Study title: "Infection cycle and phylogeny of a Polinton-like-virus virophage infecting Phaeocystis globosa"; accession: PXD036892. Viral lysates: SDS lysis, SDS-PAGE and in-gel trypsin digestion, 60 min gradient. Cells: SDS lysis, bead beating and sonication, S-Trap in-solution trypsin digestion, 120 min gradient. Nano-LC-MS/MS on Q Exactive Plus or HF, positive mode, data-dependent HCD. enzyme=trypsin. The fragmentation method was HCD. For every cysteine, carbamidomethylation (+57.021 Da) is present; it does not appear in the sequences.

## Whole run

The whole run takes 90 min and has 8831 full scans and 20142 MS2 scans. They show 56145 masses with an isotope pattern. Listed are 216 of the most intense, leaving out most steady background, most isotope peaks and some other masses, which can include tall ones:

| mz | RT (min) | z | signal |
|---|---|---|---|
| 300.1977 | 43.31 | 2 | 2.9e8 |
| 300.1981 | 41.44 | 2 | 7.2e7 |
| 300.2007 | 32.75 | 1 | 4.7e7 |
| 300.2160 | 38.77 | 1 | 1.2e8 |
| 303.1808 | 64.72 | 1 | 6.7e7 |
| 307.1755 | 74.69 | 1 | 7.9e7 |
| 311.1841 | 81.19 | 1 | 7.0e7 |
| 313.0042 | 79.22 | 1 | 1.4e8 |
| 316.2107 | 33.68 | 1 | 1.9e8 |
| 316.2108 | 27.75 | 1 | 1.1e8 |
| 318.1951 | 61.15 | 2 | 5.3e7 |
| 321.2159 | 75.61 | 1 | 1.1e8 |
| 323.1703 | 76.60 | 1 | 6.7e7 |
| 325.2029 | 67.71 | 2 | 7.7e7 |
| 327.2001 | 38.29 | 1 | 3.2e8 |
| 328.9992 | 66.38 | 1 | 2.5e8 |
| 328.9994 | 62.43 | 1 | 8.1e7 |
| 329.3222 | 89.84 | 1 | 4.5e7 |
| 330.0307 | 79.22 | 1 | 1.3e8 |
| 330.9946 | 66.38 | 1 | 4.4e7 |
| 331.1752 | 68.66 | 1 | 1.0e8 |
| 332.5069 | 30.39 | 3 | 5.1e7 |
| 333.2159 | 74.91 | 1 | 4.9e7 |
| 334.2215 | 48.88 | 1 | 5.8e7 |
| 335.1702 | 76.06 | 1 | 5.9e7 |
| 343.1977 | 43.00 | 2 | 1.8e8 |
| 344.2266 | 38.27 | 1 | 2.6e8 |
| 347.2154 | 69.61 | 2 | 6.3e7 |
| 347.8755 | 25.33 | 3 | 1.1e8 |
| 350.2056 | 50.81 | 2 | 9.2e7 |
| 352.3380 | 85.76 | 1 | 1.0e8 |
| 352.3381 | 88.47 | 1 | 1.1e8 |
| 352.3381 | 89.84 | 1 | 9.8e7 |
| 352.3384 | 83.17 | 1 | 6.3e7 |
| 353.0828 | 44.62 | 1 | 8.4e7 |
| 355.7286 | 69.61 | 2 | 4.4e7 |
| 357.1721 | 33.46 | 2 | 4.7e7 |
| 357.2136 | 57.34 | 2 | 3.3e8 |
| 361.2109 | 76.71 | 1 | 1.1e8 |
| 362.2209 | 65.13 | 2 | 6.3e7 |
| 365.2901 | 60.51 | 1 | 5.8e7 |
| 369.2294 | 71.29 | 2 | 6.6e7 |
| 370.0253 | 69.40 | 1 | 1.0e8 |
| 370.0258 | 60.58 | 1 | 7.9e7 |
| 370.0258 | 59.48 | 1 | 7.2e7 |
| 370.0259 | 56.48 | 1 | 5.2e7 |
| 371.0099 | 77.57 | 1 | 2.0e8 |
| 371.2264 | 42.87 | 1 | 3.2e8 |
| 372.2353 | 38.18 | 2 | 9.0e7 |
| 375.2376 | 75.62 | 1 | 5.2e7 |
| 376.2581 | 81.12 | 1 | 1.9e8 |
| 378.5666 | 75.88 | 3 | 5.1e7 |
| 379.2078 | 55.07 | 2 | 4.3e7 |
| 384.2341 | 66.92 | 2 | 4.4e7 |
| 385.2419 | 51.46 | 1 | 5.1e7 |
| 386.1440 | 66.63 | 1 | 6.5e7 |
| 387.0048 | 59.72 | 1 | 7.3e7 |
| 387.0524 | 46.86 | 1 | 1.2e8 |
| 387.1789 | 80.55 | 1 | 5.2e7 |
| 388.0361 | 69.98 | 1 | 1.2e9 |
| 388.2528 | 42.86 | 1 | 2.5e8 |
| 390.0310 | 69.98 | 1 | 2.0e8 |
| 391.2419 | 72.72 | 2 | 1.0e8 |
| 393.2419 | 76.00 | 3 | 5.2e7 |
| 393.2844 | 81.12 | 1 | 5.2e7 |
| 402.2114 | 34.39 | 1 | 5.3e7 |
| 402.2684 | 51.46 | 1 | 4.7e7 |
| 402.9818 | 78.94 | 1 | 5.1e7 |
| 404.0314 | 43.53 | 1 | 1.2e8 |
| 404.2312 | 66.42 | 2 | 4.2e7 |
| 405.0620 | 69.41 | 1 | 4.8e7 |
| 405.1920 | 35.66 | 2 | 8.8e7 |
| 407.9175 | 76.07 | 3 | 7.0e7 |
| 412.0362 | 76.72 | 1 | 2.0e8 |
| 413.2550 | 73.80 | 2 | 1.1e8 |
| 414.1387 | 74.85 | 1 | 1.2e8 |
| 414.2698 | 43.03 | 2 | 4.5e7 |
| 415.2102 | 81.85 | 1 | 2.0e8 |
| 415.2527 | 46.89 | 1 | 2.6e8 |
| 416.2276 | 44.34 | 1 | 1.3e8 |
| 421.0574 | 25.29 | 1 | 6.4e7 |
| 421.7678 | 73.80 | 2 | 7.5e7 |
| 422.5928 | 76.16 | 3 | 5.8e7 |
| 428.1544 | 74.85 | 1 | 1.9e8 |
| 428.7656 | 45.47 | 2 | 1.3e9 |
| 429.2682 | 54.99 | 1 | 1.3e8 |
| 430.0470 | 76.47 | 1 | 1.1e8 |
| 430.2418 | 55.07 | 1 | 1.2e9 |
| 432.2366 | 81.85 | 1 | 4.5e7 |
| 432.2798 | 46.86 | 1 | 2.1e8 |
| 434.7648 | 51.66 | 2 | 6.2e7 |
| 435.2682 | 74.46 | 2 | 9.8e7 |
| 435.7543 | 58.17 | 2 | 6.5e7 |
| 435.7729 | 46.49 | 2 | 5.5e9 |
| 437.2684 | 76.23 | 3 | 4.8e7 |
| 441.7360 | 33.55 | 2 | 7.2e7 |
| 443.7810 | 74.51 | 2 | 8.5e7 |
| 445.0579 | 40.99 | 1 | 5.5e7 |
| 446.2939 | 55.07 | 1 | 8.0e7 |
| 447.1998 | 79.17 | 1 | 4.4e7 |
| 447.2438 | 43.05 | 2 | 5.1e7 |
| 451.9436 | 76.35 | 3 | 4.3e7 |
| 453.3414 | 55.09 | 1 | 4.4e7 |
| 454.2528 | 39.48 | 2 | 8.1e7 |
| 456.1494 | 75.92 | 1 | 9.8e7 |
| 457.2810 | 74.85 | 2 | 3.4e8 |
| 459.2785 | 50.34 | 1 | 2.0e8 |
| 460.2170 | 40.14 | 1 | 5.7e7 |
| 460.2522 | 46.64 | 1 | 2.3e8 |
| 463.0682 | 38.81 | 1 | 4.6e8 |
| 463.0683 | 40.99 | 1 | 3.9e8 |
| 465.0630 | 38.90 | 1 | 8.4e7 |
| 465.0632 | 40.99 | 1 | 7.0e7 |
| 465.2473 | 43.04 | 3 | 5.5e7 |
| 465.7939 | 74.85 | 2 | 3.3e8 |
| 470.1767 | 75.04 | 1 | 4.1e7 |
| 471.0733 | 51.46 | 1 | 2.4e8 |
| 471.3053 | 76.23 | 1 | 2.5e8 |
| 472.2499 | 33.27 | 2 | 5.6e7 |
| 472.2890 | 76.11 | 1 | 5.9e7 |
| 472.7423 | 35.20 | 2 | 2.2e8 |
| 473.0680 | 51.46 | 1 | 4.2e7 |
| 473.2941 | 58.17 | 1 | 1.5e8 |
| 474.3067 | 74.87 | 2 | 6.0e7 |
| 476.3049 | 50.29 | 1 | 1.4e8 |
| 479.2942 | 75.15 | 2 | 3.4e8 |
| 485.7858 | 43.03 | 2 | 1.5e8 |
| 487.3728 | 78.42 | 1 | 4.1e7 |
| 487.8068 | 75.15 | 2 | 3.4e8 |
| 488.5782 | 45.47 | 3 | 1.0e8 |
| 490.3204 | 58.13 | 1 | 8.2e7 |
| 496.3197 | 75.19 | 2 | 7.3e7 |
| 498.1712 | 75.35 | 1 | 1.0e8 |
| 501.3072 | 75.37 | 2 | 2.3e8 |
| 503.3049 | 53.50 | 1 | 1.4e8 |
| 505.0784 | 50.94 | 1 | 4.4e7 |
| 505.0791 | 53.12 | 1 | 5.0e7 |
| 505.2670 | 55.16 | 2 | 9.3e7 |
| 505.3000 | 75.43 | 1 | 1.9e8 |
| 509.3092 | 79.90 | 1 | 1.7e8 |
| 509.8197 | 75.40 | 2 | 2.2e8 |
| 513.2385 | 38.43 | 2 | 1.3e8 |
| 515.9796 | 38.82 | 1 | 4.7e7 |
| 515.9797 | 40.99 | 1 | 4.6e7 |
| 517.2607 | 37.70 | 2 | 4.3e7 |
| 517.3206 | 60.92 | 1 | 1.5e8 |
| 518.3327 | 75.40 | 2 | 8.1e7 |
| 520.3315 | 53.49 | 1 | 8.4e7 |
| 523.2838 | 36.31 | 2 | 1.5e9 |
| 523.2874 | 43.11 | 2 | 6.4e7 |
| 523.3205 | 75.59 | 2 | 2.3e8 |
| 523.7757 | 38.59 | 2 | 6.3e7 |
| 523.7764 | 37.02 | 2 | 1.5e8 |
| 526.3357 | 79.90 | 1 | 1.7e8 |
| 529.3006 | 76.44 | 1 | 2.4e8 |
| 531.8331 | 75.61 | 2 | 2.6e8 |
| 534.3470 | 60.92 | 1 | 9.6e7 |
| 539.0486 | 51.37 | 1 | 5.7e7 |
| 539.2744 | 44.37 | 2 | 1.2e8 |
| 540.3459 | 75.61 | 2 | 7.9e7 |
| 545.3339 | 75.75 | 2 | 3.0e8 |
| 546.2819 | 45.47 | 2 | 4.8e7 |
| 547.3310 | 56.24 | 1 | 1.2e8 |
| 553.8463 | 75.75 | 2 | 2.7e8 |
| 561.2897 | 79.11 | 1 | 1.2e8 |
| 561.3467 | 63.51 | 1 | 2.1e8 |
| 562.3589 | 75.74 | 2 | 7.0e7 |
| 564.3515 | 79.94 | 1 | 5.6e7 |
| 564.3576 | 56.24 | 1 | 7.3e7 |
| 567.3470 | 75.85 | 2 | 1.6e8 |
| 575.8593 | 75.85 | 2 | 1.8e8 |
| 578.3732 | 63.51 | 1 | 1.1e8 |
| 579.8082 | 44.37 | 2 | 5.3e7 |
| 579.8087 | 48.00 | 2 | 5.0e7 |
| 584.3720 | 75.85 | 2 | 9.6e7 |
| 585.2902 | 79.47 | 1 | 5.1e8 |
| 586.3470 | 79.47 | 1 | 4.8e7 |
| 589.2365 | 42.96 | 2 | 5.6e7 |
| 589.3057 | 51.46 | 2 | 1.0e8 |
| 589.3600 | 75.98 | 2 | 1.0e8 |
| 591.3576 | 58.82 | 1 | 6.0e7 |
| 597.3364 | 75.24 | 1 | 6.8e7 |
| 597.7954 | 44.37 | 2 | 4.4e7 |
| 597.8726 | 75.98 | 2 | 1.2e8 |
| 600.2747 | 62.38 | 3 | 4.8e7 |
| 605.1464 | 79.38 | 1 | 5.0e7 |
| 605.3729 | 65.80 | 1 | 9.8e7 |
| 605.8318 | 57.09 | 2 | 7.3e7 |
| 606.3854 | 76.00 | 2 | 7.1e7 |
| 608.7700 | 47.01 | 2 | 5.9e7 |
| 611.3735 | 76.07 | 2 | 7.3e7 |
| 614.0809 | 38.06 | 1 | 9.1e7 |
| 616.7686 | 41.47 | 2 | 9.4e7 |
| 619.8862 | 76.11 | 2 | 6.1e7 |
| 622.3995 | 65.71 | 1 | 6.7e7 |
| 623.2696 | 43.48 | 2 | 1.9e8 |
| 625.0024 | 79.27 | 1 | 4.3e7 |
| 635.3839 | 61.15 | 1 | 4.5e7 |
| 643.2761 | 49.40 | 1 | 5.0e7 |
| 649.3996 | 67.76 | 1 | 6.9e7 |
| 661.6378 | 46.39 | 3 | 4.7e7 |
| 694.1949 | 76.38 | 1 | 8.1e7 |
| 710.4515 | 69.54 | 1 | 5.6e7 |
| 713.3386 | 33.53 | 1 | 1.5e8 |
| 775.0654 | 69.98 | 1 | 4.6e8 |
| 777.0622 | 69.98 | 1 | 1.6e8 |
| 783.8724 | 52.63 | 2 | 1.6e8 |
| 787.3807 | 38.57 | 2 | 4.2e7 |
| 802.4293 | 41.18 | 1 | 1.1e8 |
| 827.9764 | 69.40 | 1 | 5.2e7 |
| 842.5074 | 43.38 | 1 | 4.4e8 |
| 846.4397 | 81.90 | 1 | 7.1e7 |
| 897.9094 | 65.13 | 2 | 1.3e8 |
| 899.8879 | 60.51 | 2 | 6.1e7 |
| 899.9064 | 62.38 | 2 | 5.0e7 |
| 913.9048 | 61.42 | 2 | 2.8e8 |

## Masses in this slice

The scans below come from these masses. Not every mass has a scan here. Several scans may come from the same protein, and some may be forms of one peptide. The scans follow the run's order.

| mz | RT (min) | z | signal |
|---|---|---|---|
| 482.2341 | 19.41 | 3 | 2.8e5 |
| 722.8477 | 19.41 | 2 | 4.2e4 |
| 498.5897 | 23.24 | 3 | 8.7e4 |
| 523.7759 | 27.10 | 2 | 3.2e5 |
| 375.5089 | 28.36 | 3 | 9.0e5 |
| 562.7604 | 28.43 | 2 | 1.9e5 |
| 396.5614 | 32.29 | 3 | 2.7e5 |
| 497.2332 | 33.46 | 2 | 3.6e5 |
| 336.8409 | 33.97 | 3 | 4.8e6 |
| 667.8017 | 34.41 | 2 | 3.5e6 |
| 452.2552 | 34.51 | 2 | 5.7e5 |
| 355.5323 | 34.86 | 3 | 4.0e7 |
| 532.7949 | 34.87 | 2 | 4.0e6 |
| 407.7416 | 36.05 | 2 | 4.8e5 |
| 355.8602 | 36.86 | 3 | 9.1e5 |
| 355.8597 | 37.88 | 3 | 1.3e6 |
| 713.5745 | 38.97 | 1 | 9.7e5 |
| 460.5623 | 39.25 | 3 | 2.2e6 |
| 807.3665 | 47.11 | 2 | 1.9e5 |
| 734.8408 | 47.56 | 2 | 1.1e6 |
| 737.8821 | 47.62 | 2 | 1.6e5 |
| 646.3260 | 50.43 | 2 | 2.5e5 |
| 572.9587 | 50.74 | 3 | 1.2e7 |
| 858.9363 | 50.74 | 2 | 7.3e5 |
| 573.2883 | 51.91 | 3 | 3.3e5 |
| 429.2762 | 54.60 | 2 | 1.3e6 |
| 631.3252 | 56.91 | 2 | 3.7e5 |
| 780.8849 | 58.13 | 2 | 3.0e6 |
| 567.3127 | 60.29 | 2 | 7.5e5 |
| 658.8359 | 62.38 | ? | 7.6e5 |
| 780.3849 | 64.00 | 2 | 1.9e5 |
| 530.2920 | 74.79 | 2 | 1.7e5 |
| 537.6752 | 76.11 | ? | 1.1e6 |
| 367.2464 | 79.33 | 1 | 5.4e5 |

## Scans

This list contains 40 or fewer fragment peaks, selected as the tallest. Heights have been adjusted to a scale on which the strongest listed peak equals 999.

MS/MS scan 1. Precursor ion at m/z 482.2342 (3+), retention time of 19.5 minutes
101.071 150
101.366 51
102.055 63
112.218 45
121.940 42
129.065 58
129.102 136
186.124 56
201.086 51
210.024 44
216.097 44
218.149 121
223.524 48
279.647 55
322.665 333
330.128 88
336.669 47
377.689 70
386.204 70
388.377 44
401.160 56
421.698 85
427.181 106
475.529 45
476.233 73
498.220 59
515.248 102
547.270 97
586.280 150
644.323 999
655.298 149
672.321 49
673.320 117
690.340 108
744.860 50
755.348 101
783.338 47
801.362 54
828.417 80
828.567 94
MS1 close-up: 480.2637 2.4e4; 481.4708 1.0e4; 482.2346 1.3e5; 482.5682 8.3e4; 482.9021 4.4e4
Peak assignments: 644.323: y(6), 322.665: y(6)²⁺, 101.071: immonium Q, 586.280: b(6), 655.298: b(7)-H2O, 129.102: y(1)-H2O, 218.149: y(2), 673.320: b(7), 427.181: internal PAEE, 515.248: b(5), 755.348: y(7)-NH3, 547.270: y(5), 330.128: internal AEE, 421.698: y(8)-NH3²⁺, 476.233: y(4), 377.689: y(7)-H2O²⁺, 386.204: b(4), 102.055: immonium E, 498.220: b(5)-NH3, 186.124: b(2), 801.362: b(8), 201.086: internal AE, 216.097: internal SQ
Possible peptides:
* GKAEEASQPAEEAK | 99%
Protein: Ribosomal protein L19 (PANT1444_LOCUS13713, A0A7S0HT99, Phaeocystis antarctica)

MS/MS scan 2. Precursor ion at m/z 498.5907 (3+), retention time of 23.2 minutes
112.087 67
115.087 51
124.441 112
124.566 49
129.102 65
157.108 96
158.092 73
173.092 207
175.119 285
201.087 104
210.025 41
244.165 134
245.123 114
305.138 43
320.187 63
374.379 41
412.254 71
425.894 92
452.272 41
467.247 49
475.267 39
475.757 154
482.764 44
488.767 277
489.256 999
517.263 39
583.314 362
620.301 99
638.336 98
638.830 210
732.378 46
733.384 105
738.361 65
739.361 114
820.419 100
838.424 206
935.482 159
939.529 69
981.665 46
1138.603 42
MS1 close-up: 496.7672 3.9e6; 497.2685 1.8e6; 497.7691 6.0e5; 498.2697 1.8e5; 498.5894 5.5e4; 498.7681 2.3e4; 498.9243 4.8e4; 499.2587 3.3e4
Peak assignments: none made
Possible peptides: none found

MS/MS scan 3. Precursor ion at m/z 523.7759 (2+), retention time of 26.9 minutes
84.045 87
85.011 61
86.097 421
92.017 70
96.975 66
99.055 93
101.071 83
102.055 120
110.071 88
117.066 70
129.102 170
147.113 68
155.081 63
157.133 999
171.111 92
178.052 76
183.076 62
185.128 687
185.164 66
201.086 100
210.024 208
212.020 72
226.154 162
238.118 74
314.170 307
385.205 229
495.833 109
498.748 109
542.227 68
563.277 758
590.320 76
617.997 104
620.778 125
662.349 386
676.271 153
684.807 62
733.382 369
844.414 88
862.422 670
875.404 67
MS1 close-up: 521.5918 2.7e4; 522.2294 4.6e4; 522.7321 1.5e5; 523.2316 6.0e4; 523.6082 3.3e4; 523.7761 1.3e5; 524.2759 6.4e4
Peak assignments: 157.133: a(2), 563.277: y(6), 185.128: b(2), 862.422: y(9), 86.097: immonium L/I, 662.349: y(7), 733.382: y(8), 314.170: b(3), 385.205: b(4), 129.102: y(1)-H2O, 102.055: immonium E, 201.086: internal EA, 171.111: internal AV, 844.414: y(9)-H2O, 84.045: immonium E-H2O, 101.071: immonium Q, 147.113: y(1), 183.076: internal EA-H2O
Possible peptides:
* AIEAVGSQSGK | 99%
Protein: Peptidyl-prolyl cis-trans isomerase (PANT1444_LOCUS21811, A0A7S0I674, Phaeocystis antarctica)

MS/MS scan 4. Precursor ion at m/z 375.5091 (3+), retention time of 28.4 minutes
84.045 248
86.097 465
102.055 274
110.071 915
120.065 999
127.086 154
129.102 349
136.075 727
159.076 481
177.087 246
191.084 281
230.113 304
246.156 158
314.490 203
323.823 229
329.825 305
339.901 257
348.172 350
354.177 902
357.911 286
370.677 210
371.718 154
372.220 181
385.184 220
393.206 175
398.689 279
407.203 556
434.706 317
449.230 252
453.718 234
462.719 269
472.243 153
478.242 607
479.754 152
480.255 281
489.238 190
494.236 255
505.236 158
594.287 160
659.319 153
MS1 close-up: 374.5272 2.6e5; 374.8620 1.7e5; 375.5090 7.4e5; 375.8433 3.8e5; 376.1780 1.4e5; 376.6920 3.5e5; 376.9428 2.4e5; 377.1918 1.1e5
Peak assignments: 120.065: y(1), 110.071: immonium H, 354.177: precursor-CH4SO³⁺, 159.076: y(2)-H2O, 86.097: immonium L/I, 230.113: y(3)-H2O, 191.084: a(2), 480.255: y(5)-H2O, 102.055: y(1)-H2O, 494.236: b(10)-H2O²⁺, 177.087: y(2), 453.718: y(9)²⁺, 385.184: y(4), 370.677: b(7)²⁺, 489.238: y(10)²⁺
Possible peptides:
* M[Oxidation]AGVDHIHAGT | 95%
Protein: Ribulose bisphosphate carboxylase large chain (rbcL, G9FID8, Phaeocystis antarctica)

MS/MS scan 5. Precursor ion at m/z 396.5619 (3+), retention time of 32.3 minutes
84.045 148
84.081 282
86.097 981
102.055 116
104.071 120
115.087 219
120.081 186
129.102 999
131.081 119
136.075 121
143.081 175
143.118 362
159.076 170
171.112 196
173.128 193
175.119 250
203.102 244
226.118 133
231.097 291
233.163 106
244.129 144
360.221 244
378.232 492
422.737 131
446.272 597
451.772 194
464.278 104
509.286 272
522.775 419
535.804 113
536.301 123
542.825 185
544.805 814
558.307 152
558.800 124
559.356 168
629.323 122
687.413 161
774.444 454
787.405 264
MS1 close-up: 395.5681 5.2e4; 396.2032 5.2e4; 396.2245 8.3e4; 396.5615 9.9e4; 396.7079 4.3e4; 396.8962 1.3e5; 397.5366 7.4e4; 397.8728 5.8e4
Peak assignments: 86.097: immonium L/I, 544.805: y(10)²⁺, 446.272: y(4), 774.444: y(7), 143.118: a(2), 84.081: immonium K-NH3, 509.286: y(9)²⁺, 175.119: y(1), 171.112: b(2), 451.772: y(8)²⁺, 159.076: internal GT, 559.356: y(5), 687.413: y(6), 84.045: immonium Q-NH3, 244.129: internal DK, 536.301: y(10)-H2O²⁺ isotope, 629.323: b(6), 131.081: internal GT-CO, 535.804: y(10)-H2O²⁺
Possible peptides:
* VADKSQIGTIR | 99%
Protein: Proteasome subunit alpha type (PANT1444_LOCUS8122, A0A7S0EGJ9, Phaeocystis antarctica)

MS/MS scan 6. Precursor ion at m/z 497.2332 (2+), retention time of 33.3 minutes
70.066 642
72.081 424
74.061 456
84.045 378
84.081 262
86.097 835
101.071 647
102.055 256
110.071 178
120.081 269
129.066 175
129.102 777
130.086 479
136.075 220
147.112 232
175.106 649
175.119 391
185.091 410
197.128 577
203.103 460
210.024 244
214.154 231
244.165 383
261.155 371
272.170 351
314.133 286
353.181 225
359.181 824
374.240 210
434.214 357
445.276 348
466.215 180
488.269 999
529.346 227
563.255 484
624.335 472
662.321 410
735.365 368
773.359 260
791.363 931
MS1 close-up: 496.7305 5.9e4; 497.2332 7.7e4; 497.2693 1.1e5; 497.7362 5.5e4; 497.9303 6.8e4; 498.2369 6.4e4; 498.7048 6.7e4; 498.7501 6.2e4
Peak assignments: none made
Possible peptides: none found

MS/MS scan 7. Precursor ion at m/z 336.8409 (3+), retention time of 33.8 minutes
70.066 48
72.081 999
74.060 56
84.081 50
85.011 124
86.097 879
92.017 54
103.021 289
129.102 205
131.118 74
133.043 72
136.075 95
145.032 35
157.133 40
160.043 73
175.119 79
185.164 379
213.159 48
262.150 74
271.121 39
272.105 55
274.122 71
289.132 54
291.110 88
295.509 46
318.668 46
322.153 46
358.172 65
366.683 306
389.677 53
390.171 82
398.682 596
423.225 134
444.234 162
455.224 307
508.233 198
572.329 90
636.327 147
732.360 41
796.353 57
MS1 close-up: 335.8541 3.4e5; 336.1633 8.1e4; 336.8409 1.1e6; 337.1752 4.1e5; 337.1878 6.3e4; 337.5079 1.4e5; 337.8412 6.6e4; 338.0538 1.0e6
Peak assignments: 72.081: immonium V, 86.097: immonium L/I, 398.682: y(5)²⁺, 185.164: a(2), 455.224: y(6)²⁺, 366.683: y(5)-CH4SO²⁺, 508.233: y(3), 444.234: y(3)-CH4SO, 636.327: y(4), 423.225: y(6)-CH4SO²⁺, 572.329: y(4)-CH4SO, 390.171: y(5)-NH3²⁺, 175.119: y(1), 133.043: immonium C(cam), 274.122: internal IC, 796.353: y(5), 289.132: internal CK, 84.081: immonium K-NH3, 213.159: b(2), 322.153: y(2), 318.668: y(4)²⁺, 732.360: y(5)-CH4SO
Possible peptides:
* VICKWM[Oxidation]R | 95%
Protein: Ribulose bisphosphate carboxylase large chain (rbcL, G9FID8, Phaeocystis antarctica)

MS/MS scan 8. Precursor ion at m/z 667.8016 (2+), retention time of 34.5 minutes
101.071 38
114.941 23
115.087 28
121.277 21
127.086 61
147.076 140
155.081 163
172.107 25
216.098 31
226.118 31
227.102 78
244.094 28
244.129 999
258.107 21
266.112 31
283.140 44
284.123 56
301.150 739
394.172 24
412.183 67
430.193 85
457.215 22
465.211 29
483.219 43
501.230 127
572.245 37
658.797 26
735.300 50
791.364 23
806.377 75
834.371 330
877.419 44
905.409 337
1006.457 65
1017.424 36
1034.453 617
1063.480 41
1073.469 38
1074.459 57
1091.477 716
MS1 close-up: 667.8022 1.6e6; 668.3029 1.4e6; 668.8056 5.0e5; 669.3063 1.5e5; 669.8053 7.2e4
Peak assignments: 244.129: y(2), 301.150: y(3), 1091.477: b(10), 1034.453: b(9), 905.409: b(8), 834.371: b(7), 155.081: internal GP, 147.076: y(1), 501.230: y(5), 430.193: y(4), 227.102: y(2)-NH3, 806.377: a(7), 412.183: y(4)-H2O, 1006.457: a(9), 127.086: internal GP-CO, 284.123: y(3)-NH3, 735.300: b(6), 877.419: a(8), 283.140: y(3)-H2O, 483.219: y(5)-H2O, 1063.480: a(10), 1073.469: b(10)-H2O, 101.071: immonium Q, 572.245: b(5), 1017.424: b(9)-NH3, 226.118: y(2)-H2O, 216.098: a(2), 244.094: b(2), 658.797: precursor-H2O²⁺, 457.215: b(4), 258.107: internal AEG
Possible peptides:
* NEGRDYVAEGPQ | 99%
Protein: Ribulose bisphosphate carboxylase large chain (rbcL, G9FID8, Phaeocystis antarctica)

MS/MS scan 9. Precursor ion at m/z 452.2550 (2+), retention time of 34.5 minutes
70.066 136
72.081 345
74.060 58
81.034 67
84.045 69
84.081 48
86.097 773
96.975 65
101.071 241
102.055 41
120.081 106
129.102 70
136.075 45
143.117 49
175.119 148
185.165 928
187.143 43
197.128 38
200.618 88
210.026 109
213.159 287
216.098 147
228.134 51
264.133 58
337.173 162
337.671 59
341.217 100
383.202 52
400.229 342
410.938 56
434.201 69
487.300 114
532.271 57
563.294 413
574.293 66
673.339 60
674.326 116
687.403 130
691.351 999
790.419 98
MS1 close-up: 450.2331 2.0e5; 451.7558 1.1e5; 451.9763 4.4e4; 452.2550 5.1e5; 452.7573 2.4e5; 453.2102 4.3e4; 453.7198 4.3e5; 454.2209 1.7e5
Peak assignments: 86.097: immonium L/I, 72.081: immonium V, 175.119: y(1), 216.098: b(2), 687.403: y(7), 487.300: y(5), 74.060: a(1)
Possible peptides:
* TNSIAAVAR with an M+1 precursor | 35%
Protein: asparagine--tRNA ligase (PANT1444_LOCUS1679, A0A7S0DYW5, Phaeocystis antarctica), if the peptide is right

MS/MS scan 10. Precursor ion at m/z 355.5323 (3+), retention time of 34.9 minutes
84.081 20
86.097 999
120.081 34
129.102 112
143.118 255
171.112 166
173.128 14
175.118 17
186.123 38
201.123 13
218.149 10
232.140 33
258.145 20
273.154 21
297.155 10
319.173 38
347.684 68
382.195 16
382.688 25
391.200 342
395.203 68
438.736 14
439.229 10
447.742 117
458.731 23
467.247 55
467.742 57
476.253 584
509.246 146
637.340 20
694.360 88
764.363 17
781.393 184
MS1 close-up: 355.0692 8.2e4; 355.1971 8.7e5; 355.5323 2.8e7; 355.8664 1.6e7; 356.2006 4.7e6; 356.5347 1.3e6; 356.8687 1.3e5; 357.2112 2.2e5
Peak assignments: 86.097: immonium L/I, 476.253: y(9)²⁺, 391.200: y(7)²⁺, 143.118: a(2), 781.393: y(7), 171.112: b(2), 509.246: y(4), 447.742: y(8)²⁺, 694.360: y(6), 347.684: y(6)²⁺, 395.203: y(3), 467.742: y(9)-NH3²⁺, 467.247: y(9)-H2O²⁺, 319.173: y(5)²⁺, 186.123: internal GK, 232.140: y(2), 382.688: y(7)-NH3²⁺, 273.154: internal SGK, 637.340: y(5), 84.081: immonium K-NH3, 258.145: internal GLS, 175.118: y(1), 764.363: y(7)-NH3, 382.195: y(7)-H2O²⁺, 173.128: internal LS-CO, 438.736: y(8)-H2O²⁺, 201.123: internal LS, 439.229: y(8)-NH3²⁺
Possible peptides:
* LGLSGKNYGR | 99%
Protein: Ribulose bisphosphate carboxylase large chain (rbcL, G9FID8, Phaeocystis antarctica)

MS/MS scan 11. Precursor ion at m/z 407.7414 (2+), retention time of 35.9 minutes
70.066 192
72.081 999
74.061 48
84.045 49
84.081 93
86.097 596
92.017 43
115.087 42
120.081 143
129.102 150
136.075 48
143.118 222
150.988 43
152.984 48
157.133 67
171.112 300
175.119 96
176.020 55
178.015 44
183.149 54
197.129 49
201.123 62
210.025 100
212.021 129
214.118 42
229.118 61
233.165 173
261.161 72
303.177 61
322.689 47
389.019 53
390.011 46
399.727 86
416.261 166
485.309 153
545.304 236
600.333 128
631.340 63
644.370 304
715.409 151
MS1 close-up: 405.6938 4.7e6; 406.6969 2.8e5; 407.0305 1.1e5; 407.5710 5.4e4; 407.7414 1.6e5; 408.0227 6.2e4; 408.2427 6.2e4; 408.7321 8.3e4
Peak assignments: 72.081: immonium V, 86.097: immonium L/I, 644.370: y(5), 171.112: b(2), 545.304: y(4), 143.118: a(2), 416.261: y(3), 715.409: y(6), 175.119: y(1), 201.123: internal VE-CO, 303.177: y(2), 229.118: internal VE, 84.045: immonium E-H2O, 322.689: y(5)²⁺
Possible peptides:
* VAVEIQR | 95%
Protein: Cyclic nucleotide-binding domain-containing protein (PANT1444_LOCUS12084, A0A7S0ER39, Phaeocystis antarctica)

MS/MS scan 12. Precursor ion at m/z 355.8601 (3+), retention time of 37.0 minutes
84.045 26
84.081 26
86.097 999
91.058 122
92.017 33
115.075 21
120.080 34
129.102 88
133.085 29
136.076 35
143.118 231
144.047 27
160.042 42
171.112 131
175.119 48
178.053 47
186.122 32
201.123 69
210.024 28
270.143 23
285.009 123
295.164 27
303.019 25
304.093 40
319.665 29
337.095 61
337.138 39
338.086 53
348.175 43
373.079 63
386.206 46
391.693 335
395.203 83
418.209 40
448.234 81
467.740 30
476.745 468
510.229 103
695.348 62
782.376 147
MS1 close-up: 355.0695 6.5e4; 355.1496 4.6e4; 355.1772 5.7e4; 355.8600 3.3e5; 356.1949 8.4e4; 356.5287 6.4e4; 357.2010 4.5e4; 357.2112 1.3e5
Against scan 10, this peptide measures about 0.98 Da heavier. Recurring here: that scan's b(2), y(1) and y(3). Shifted by that mass, divided by the ion's charge: that scan's y(4) to 510.229, y(5)²⁺ to 319.665, y(6) to 695.348, y(6)²⁺ to 348.175, y(7) to 782.376.
Peak assignments: 86.097: immonium L/I, 476.745: y(9)²⁺, 391.693: y(7)²⁺, 143.118: a(2), 782.376: y(7), 171.112: b(2), 510.229: y(4), 395.203: y(3), 448.234: y(8)²⁺, 201.123: internal LS, 695.348: y(6), 175.119: y(1), 348.175: y(6)²⁺, 136.076: immonium Y, 186.122: internal GK, 467.740: y(9)-H2O²⁺, 319.665: y(5)²⁺, 84.081: immonium K-NH3
Possible peptides:
* LGLSGKN[Deamidated]YGR | 99%
Protein: Ribulose bisphosphate carboxylase large chain (rbcL, G9FID8, Phaeocystis antarctica)

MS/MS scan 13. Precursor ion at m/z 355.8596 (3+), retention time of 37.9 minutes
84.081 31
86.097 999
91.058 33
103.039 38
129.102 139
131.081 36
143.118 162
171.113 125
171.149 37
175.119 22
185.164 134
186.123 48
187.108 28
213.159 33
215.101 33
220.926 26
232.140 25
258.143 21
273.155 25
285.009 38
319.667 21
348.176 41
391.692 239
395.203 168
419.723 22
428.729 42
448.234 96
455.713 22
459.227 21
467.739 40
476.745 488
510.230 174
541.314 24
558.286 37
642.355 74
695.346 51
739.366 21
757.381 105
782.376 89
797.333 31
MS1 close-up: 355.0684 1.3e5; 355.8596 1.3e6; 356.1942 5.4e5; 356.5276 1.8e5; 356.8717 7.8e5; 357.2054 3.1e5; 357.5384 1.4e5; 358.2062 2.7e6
Same precursor as scan 12. The peaks in common include scan 12's y(4), y(5)²⁺, y(6), y(6)²⁺, y(7), y(7)²⁺, y(8)²⁺ and y(9)²⁺.
Peak assignments: 86.097: immonium L/I, 476.745: y(9)²⁺, 391.692: y(7)²⁺, 510.230: y(4), 395.203: y(3), 143.118: a(2), 171.113: b(2), 448.234: y(8)²⁺, 782.376: y(7), 695.346: y(6), 186.123: internal GK, 348.176: y(6)²⁺, 467.739: y(9)-H2O²⁺, 84.081: immonium K-NH3, 273.155: internal SGK, 232.140: y(2), 175.119: y(1), 319.667: y(5)²⁺, 258.143: internal GLS
Possible peptides:
* LGLSGKN[Deamidated]YGR | 99%
Protein: Ribulose bisphosphate carboxylase large chain (rbcL, G9FID8, Phaeocystis antarctica)

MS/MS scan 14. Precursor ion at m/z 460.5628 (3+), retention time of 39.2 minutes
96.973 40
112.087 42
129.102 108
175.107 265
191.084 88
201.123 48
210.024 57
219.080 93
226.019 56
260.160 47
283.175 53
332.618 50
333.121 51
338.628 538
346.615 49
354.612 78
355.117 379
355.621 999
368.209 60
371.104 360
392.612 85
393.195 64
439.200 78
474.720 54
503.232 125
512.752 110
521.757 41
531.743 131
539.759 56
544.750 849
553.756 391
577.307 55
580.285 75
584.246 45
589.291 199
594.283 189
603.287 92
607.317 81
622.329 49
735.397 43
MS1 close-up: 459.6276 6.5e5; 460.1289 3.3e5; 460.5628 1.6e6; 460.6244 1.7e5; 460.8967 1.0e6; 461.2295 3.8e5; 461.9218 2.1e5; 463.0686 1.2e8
Peak assignments: 544.750: b(11)-H2O²⁺, 553.756: b(11)²⁺, 175.107: y(2), 594.283: b(12)-H2O²⁺, 503.232: b(10)²⁺, 219.080: b(2), 603.287: b(12)²⁺, 191.084: a(2), 439.200: b(8)²⁺, 368.209: y(8)-H2O²⁺, 474.720: b(9)²⁺, 622.329: y(7)-H2O
Possible peptides:
* M[Oxidation]AGVDHIHAGTVVG | 70%
Protein: Ribulose bisphosphate carboxylase large chain (rbcL, G9FID8, Phaeocystis antarctica), if the peptide is right

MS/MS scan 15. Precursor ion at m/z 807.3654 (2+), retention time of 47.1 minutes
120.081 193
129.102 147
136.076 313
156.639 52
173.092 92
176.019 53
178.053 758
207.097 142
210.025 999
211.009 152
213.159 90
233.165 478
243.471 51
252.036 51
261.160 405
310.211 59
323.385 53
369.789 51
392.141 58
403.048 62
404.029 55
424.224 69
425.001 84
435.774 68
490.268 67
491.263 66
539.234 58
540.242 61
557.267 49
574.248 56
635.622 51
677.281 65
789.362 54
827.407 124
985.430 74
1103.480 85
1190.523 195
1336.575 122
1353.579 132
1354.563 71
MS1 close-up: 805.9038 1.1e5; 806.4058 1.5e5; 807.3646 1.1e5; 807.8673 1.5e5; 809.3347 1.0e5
Peak assignments: 233.165: a(2), 261.160: b(2), 136.076: immonium Y, 1190.523: y(12), 120.081: immonium F, 207.097: y(2), 1353.579: y(13), 827.407: y(9), 173.092: internal AT, 1103.480: y(11), 424.224: b(3), 677.281: y(13)²⁺, 557.267: y(6)
Possible peptides:
* FLYSM[Oxidation]EGVNHAAATS | 99%
Protein: Ribulose bisphosphate carboxylase large chain (rbcL, G9FID8, Phaeocystis antarctica)

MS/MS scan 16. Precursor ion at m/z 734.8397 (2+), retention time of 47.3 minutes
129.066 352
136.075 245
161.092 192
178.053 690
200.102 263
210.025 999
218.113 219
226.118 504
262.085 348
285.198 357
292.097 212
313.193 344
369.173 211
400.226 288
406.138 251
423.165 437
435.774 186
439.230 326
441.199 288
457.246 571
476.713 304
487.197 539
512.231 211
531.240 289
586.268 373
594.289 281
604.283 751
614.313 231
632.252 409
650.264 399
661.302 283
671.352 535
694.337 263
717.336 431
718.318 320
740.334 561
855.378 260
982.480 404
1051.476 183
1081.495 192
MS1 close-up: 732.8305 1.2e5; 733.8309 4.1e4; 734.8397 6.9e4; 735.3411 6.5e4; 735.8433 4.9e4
Peak assignments: 740.334: b(7), 487.197: b(4), 982.480: y(11), 262.085: b(2), 441.199: internal DPVE, 594.289: internal PQPGVD, 200.102: y(3)-H2O, 614.313: y(7), 218.113: y(3), 161.092: y(2), 1051.476: b(10)
Possible peptides:
* CTPQPGVDPVEAGAA | 99%
Protein: Ribulose bisphosphate carboxylase large chain (rbcL, G9FID8, Phaeocystis antarctica)

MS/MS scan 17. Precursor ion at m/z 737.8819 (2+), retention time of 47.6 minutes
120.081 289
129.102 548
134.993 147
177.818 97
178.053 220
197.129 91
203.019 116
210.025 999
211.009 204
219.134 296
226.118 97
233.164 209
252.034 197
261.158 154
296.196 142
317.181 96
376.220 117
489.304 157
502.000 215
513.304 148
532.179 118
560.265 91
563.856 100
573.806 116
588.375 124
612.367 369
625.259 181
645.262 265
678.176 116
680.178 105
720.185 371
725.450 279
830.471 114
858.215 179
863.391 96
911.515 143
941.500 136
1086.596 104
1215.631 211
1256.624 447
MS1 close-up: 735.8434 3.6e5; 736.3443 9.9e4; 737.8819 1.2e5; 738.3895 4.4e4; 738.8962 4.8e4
Peak assignments: 1256.624: b(12), 612.367: b(6), 219.134: y(2), 725.450: b(7), 513.304: b(5), 911.515: b(9), 296.196: internal PVV, 317.181: b(3), 863.391: y(8)
Possible peptides:
* TSKPVVIADCGQLS | 90%
Protein: Peptidyl-prolyl cis-trans isomerase (PANT1444_LOCUS21811, A0A7S0I674, Phaeocystis antarctica)

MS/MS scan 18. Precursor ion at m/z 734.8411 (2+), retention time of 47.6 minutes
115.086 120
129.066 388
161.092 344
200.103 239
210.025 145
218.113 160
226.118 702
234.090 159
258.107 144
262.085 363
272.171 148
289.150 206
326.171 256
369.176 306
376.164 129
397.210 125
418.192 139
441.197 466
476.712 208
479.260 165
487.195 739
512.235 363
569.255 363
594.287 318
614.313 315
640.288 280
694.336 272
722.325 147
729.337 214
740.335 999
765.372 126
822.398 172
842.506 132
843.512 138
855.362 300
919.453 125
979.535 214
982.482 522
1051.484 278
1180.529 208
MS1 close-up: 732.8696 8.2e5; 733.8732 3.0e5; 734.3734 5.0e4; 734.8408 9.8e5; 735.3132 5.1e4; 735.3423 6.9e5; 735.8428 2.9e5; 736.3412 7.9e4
The same precursor as scan 16 and at about the same time. Recurring here: scan 16's b(2), b(4), b(7), b(10), y(2), y(3), y(7) and y(11).
Peak assignments: 740.335: b(7), 487.195: b(4), 226.118: internal PQ, 982.482: y(11), 441.197: internal DPVE, 129.066: internal AG, 262.085: b(2), 161.092: y(2), 594.287: internal PQPGVD, 614.313: y(7), 369.176: internal PGVD, 855.362: b(8), 1051.484: b(10), 326.171: internal PVE, 200.103: y(3)-H2O, 729.337: y(8), 1180.529: b(11), 289.150: y(4), 479.260: internal PQPGV, 218.113: y(3), 234.090: a(2), 722.325: b(7)-H2O, 258.107: internal EAG, 418.192: y(5), 397.210: internal PVEA
Possible peptides:
* CTPQPGVDPVEAGAA | 99%
Protein: Ribulose bisphosphate carboxylase large chain (rbcL, G9FID8, Phaeocystis antarctica)

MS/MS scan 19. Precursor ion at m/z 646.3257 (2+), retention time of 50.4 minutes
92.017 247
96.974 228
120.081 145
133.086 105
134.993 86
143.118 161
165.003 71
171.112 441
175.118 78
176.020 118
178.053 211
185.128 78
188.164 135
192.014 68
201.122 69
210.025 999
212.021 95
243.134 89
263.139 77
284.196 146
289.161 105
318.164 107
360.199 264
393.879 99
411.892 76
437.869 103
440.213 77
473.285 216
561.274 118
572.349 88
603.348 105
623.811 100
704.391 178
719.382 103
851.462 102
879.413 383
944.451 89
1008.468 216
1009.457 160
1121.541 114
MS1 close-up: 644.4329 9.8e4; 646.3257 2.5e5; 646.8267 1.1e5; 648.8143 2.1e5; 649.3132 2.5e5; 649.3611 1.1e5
Peak assignments: 171.112: b(2), 879.413: y(7), 360.199: y(3), 473.285: y(4), 1008.468: y(8), 143.118: a(2), 284.196: b(3), 561.274: y(9)²⁺, 1121.541: y(9), 289.161: y(2), 719.382: y(6), 572.349: y(5), 440.213: y(7)²⁺
Possible peptides:
* VALECM[Oxidation]VLARN | 99%
Protein: Ribulose bisphosphate carboxylase large chain (rbcL, G9FID8, Phaeocystis antarctica)

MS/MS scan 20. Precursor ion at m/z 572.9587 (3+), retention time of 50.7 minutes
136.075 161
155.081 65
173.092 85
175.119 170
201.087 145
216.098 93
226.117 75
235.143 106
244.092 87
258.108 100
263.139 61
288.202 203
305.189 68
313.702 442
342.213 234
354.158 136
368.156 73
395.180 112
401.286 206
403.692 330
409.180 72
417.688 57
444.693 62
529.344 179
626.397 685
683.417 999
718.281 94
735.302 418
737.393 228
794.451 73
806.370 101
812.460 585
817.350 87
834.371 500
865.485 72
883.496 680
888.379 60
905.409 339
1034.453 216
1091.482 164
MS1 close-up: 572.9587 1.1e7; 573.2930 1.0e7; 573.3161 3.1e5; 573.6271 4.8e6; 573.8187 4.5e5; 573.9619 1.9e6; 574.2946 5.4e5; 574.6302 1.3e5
Against scan 8, the neutral mass is about 382.27 Da heavier. Shared peaks include that scan's b(2), b(6), b(7), b(8), b(9) and b(10). Shifted by that mass: that scan's y(1) to 529.344 (y(4) here), y(2) to 626.397 (y(5) here), y(3) to 683.417 (y(6) here), y(4) to 812.460 (y(7) here), y(5) to 883.496 (y(8) here).
Peak assignments: 683.417: y(6), 626.397: y(5), 883.496: y(8), 812.460: y(7), 834.371: b(7), 313.702: y(5)²⁺, 735.302: b(6), 905.409: b(8), 342.213: y(6)²⁺, 737.393: y(13)²⁺, 1034.453: b(9), 401.286: y(3), 288.202: y(2), 529.344: y(4), 175.119: y(1), 1091.482: b(10), 136.075: immonium Y, 201.087: internal AE, 235.143: internal YV-CO, 258.108: internal AEG, 718.281: b(6)-NH3, 216.098: a(2), 817.350: b(7)-NH3, 244.092: b(2), 173.092: internal AE-CO, 226.117: internal PQ, 794.451: y(7)-H2O, 368.156: b(6)²⁺, 865.485: y(8)-H2O, 409.180: b(7)-NH3²⁺, 305.189: y(5)-NH3²⁺, 155.081: internal GP, 444.693: b(8)-NH3²⁺, 263.139: internal YV, 888.379: b(8)-NH3, 417.688: b(7)²⁺
Possible peptides:
* NEGRDYVAEGPQILR | 99%
Protein: Ribulose bisphosphate carboxylase large chain (rbcL, G9FID8, Phaeocystis antarctica)

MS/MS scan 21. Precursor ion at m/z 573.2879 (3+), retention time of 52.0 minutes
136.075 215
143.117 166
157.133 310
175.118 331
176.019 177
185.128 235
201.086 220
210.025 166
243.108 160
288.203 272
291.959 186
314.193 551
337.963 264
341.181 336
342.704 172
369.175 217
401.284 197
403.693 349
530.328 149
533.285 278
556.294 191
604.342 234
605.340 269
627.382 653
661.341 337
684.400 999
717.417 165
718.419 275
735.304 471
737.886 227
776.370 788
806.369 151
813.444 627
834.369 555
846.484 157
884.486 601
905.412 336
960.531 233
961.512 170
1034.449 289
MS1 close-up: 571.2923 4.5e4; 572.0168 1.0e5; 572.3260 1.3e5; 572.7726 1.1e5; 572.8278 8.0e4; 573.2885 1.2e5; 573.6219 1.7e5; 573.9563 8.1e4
Relative to scan 20, this peptide measures about 0.99 Da heavier. Recurring here: scan 20's b(6), b(7), b(8), b(9), y(1), y(2) and y(3). Shifted by that mass, divided by the ion's charge: scan 20's y(4) to 530.328, y(5) to 627.382, y(5)²⁺ to 314.193, y(6) to 684.400, y(6)²⁺ to 342.704.
Peak assignments: 684.400: y(6), 627.382: y(5), 813.444: y(7), 884.486: y(8), 834.369: b(7), 314.193: y(5)²⁺, 735.304: b(6), 905.412: b(8), 175.118: y(1), 1034.449: b(9), 288.203: y(2), 737.886: y(13)²⁺, 201.086: internal AE, 136.075: immonium Y, 401.284: y(3), 342.704: y(6)²⁺, 530.328: y(4)
Possible peptides:
* NEGRDYVAEGPQ[Deamidated]ILR | 98%
Protein: Ribulose bisphosphate carboxylase large chain (rbcL, G9FID8, Phaeocystis antarctica)

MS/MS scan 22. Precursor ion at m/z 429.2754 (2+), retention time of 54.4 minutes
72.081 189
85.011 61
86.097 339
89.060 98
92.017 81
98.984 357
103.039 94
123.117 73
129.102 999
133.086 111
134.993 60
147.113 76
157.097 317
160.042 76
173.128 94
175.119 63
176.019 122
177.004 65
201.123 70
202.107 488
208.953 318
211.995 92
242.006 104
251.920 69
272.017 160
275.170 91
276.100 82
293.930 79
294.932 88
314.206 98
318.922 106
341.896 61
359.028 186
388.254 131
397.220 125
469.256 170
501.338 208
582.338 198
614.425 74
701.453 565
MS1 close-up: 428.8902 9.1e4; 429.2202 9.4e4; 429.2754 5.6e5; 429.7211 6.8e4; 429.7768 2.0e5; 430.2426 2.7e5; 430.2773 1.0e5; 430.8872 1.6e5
Peak assignments: 129.102: a(2), 701.453: y(6), 86.097: immonium L/I, 157.097: b(2), 501.338: y(4), 72.081: immonium V, 388.254: y(3), 314.206: internal SLL, 173.128: internal SL-CO, 275.170: y(2), 147.113: y(1), 614.425: y(5), 201.123: internal SL
Possible peptides:
* GVSLLLQK | 99%
Protein: Ribosomal protein L19 (PANT1444_LOCUS13713, A0A7S0HT99, Phaeocystis antarctica)

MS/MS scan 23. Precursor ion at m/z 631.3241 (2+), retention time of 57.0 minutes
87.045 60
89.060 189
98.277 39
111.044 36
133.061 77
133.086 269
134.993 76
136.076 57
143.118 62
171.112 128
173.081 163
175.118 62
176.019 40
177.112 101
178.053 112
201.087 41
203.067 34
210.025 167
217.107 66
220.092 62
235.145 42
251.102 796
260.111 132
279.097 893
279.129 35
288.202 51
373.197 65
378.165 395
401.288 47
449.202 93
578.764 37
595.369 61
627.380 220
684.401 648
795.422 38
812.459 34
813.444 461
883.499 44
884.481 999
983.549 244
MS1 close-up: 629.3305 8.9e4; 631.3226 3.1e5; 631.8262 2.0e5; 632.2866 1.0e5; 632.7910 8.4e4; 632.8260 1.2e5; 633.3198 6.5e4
Relative to scan 21, the neutral mass is about 456.21 Da lighter. Recurring here: that scan's y(1), y(2), y(3), y(5), y(6), y(7) and y(8). Moved by the same mass: that scan's b(6) to 279.097 (b(2) here), b(7) to 378.165 (b(3) here), b(8) to 449.202 (b(4) here).
Peak assignments: 884.481: y(8), 279.097: b(2), 251.102: a(2), 684.401: y(6), 813.444: y(7), 378.165: b(3), 983.549: y(9), 627.380: y(5), 171.112: internal VA, 449.202: b(4), 175.118: y(1), 143.118: internal VA-CO, 136.076: immonium Y, 288.202: y(2), 401.288: y(3), 201.087: internal AE
Possible peptides:
* DYVAEGPQ[Deamidated]ILR | 98%
Protein: Ribulose bisphosphate carboxylase large chain (rbcL, G9FID8, Phaeocystis antarctica)

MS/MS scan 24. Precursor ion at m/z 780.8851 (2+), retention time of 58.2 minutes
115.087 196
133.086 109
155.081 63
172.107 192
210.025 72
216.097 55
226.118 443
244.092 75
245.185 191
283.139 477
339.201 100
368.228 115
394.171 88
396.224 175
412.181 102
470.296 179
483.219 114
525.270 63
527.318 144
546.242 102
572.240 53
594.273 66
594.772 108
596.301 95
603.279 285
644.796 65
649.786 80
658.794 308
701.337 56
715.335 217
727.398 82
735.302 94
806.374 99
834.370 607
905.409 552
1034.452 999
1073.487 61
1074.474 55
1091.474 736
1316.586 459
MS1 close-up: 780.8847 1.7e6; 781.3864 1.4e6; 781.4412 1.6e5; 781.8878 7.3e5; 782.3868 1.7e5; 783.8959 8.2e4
Relative to scan 20, the neutral mass is about 156.10 Da lighter. The peaks in common include that scan's b(2), b(6), b(7), b(8), b(9) and b(10). Shifted by that mass: scan 20's y(3) to 245.185 (y(2) here), y(5) to 470.296 (y(4) here), y(6) to 527.318 (y(5) here), y(8) to 727.398 (y(7) here).
Peak assignments: 1034.452: b(9), 1091.474: b(10), 834.370: b(7), 905.409: b(8), 283.139: internal GPQ, 1316.586: b(12), 226.118: internal PQ, 658.794: b(12)²⁺, 715.335: b(13)²⁺, 245.185: y(2), 470.296: y(4), 396.224: internal GPQI, 527.318: y(5), 594.772: b(11)²⁺, 546.242: b(10)²⁺, 412.181: internal EGPQ, 339.201: internal PQI, 806.374: a(7), 735.302: b(6), 727.398: y(7), 649.786: b(12)-H2O²⁺, 244.092: b(2), 155.081: internal GP, 216.097: a(2), 572.240: b(5)
Possible peptides:
* NEGRDYVAEGPQIL | 99%
Protein: Ribulose bisphosphate carboxylase large chain (rbcL, G9FID8, Phaeocystis antarctica)

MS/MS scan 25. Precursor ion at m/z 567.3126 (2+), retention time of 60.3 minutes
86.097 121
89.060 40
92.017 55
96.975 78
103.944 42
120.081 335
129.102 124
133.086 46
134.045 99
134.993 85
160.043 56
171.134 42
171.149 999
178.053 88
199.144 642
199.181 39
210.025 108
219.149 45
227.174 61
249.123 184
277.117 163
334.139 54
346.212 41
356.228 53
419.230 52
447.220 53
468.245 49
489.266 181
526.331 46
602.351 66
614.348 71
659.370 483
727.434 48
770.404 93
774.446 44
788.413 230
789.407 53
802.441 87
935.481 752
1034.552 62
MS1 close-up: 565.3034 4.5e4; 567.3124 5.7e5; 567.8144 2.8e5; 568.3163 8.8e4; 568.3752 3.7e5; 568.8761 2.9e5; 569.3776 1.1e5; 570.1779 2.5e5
Peak assignments: 171.149: a(2), 935.481: y(9), 199.144: b(2), 659.370: y(7), 120.081: immonium F, 788.413: y(8), 249.123: internal FE-CO, 489.266: y(5), 277.117: internal FE, 86.097: immonium L/I, 134.045: y(1), 770.404: y(8)-H2O, 602.351: y(6), 1034.552: y(10), 334.139: internal FEG, 356.228: internal GLKG, 447.220: internal FEGL, 468.245: y(9)²⁺, 346.212: b(3)
Possible peptides:
* VVFEGLKGGLD | 99%
Protein: Ribulose bisphosphate carboxylase large chain (rbcL, G9FID8, Phaeocystis antarctica)

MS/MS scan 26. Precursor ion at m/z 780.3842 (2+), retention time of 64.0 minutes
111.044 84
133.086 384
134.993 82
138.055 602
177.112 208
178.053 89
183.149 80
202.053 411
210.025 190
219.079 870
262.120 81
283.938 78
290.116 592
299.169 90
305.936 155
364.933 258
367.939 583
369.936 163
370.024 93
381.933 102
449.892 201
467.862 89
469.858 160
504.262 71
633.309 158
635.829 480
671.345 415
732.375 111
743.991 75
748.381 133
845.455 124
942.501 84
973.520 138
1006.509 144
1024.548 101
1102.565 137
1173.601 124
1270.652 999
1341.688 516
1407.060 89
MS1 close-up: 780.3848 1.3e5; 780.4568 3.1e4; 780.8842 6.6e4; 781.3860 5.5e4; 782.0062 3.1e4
Peak assignments: 1270.652: y(11), 219.079: b(2), 290.116: b(3), 1341.688: y(12), 635.829: y(11)²⁺, 671.345: y(12)²⁺, 633.309: y(5), 973.520: y(8), 1102.565: y(9), 748.381: precursor-CH4SO²⁺, 1173.601: y(10), 845.455: y(7), 732.375: y(6), 262.120: a(3), 504.262: y(4)
Possible peptides:
* AM[Oxidation]APAEQLVEEVEK | 99%
Protein: Clathrin heavy chain (PANT1444_LOCUS15705, A0A7S0HVD5, Phaeocystis antarctica)

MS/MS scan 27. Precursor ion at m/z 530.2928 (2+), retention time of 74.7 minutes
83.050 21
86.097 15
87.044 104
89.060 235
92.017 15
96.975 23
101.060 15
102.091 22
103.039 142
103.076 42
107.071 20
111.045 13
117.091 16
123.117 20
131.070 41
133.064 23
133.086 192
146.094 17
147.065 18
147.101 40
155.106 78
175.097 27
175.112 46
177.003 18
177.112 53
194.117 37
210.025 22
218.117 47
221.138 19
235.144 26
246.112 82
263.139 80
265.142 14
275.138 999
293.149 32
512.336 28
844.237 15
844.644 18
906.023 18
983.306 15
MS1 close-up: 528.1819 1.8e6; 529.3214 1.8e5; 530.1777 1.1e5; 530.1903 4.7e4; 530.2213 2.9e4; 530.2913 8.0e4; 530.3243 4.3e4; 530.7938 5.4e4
Peak assignments: none made
Possible peptides: no peptide assigned

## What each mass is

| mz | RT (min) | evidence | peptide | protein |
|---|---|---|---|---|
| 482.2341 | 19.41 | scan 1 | GKAEEASQPAEEAK | Ribosomal protein L19 (A0A7S0HT99) |
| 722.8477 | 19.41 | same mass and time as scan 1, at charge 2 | GKAEEASQPAEEAK | Ribosomal protein L19 (A0A7S0HT99) |
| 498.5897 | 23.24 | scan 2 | unknown | - |
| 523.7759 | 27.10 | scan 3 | AIEAVGSQSGK | Peptidyl-prolyl cis-trans isomerase (A0A7S0I674) |
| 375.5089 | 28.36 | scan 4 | M[Oxidation]AGVDHIHAGT | rbcL |
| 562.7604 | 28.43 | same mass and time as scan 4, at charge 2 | M[Oxidation]AGVDHIHAGT | rbcL |
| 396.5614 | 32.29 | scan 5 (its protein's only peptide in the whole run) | VADKSQIGTIR | Proteasome subunit alpha type (A0A7S0EGJ9) (rests on one peptide) |
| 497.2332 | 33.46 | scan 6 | unknown | - |
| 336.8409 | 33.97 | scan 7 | VICKWM[Oxidation]R | rbcL |
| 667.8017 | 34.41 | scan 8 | NEGRDYVAEGPQ | rbcL |
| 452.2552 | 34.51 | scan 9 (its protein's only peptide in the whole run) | TNSIAAVAR with an M+1 precursor (only a guess) | asparagine--tRNA ligase (A0A7S0DYW5), if the peptide is right (rests on one peptide) |
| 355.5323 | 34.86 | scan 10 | LGLSGKNYGR | rbcL |
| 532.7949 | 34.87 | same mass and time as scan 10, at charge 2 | LGLSGKNYGR | rbcL |
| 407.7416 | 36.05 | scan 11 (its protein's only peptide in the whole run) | VAVEIQR | Cyclic nucleotide-binding domain-containing protein (A0A7S0ER39) (rests on one peptide) |
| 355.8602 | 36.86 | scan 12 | LGLSGKN[Deamidated]YGR | rbcL |
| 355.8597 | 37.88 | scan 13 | LGLSGKN[Deamidated]YGR | rbcL |
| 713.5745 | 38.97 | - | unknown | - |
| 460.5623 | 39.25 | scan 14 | M[Oxidation]AGVDHIHAGTVVG (uncertain) | rbcL, if the peptide is right |
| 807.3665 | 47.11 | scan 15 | FLYSM[Oxidation]EGVNHAAATS | rbcL |
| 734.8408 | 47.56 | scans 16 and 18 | CTPQPGVDPVEAGAA | rbcL |
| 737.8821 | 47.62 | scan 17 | TSKPVVIADCGQLS | Peptidyl-prolyl cis-trans isomerase (A0A7S0I674) |
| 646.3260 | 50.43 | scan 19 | VALECM[Oxidation]VLARN | rbcL |
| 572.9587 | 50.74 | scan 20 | NEGRDYVAEGPQILR | rbcL |
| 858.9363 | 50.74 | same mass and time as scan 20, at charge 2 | NEGRDYVAEGPQILR | rbcL |
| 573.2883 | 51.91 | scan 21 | NEGRDYVAEGPQ[Deamidated]ILR | rbcL |
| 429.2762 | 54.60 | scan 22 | GVSLLLQK | Ribosomal protein L19 (A0A7S0HT99) |
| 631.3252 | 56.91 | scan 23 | DYVAEGPQ[Deamidated]ILR | rbcL |
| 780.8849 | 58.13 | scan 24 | NEGRDYVAEGPQIL | rbcL |
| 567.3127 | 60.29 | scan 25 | VVFEGLKGGLD | rbcL |
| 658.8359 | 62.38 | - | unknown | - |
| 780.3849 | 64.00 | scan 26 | AM[Oxidation]APAEQLVEEVEK | Clathrin heavy chain (A0A7S0HVD5) |
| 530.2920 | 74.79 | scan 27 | unknown | - |
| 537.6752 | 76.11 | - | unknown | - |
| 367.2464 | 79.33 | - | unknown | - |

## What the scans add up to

- Scans 1 and 22: 2 peptides of Ribosomal protein L19 (PANT1444_LOCUS13713, A0A7S0HT99, Phaeocystis antarctica). These scans cover residues 2-9 and 179-192 of its 192 residues.
- Scans 3 and 17: 2 peptides of Peptidyl-prolyl cis-trans isomerase (PANT1444_LOCUS21811, A0A7S0I674, Phaeocystis antarctica). These scans cover residues 148-172 of its 172 residues.
- Scans 4, 7, 8, 10, 12, 13, 15, 16, 18, 19, 20, 21, 23, 24 and 25: 11 peptides of Ribulose bisphosphate carboxylase large chain (rbcL, G9FID8, Phaeocystis antarctica). These scans cover residues 46-60, 182-202, 222-236, 316-333 and 425-449 of its 488 residues. Scan 14 may belong here too.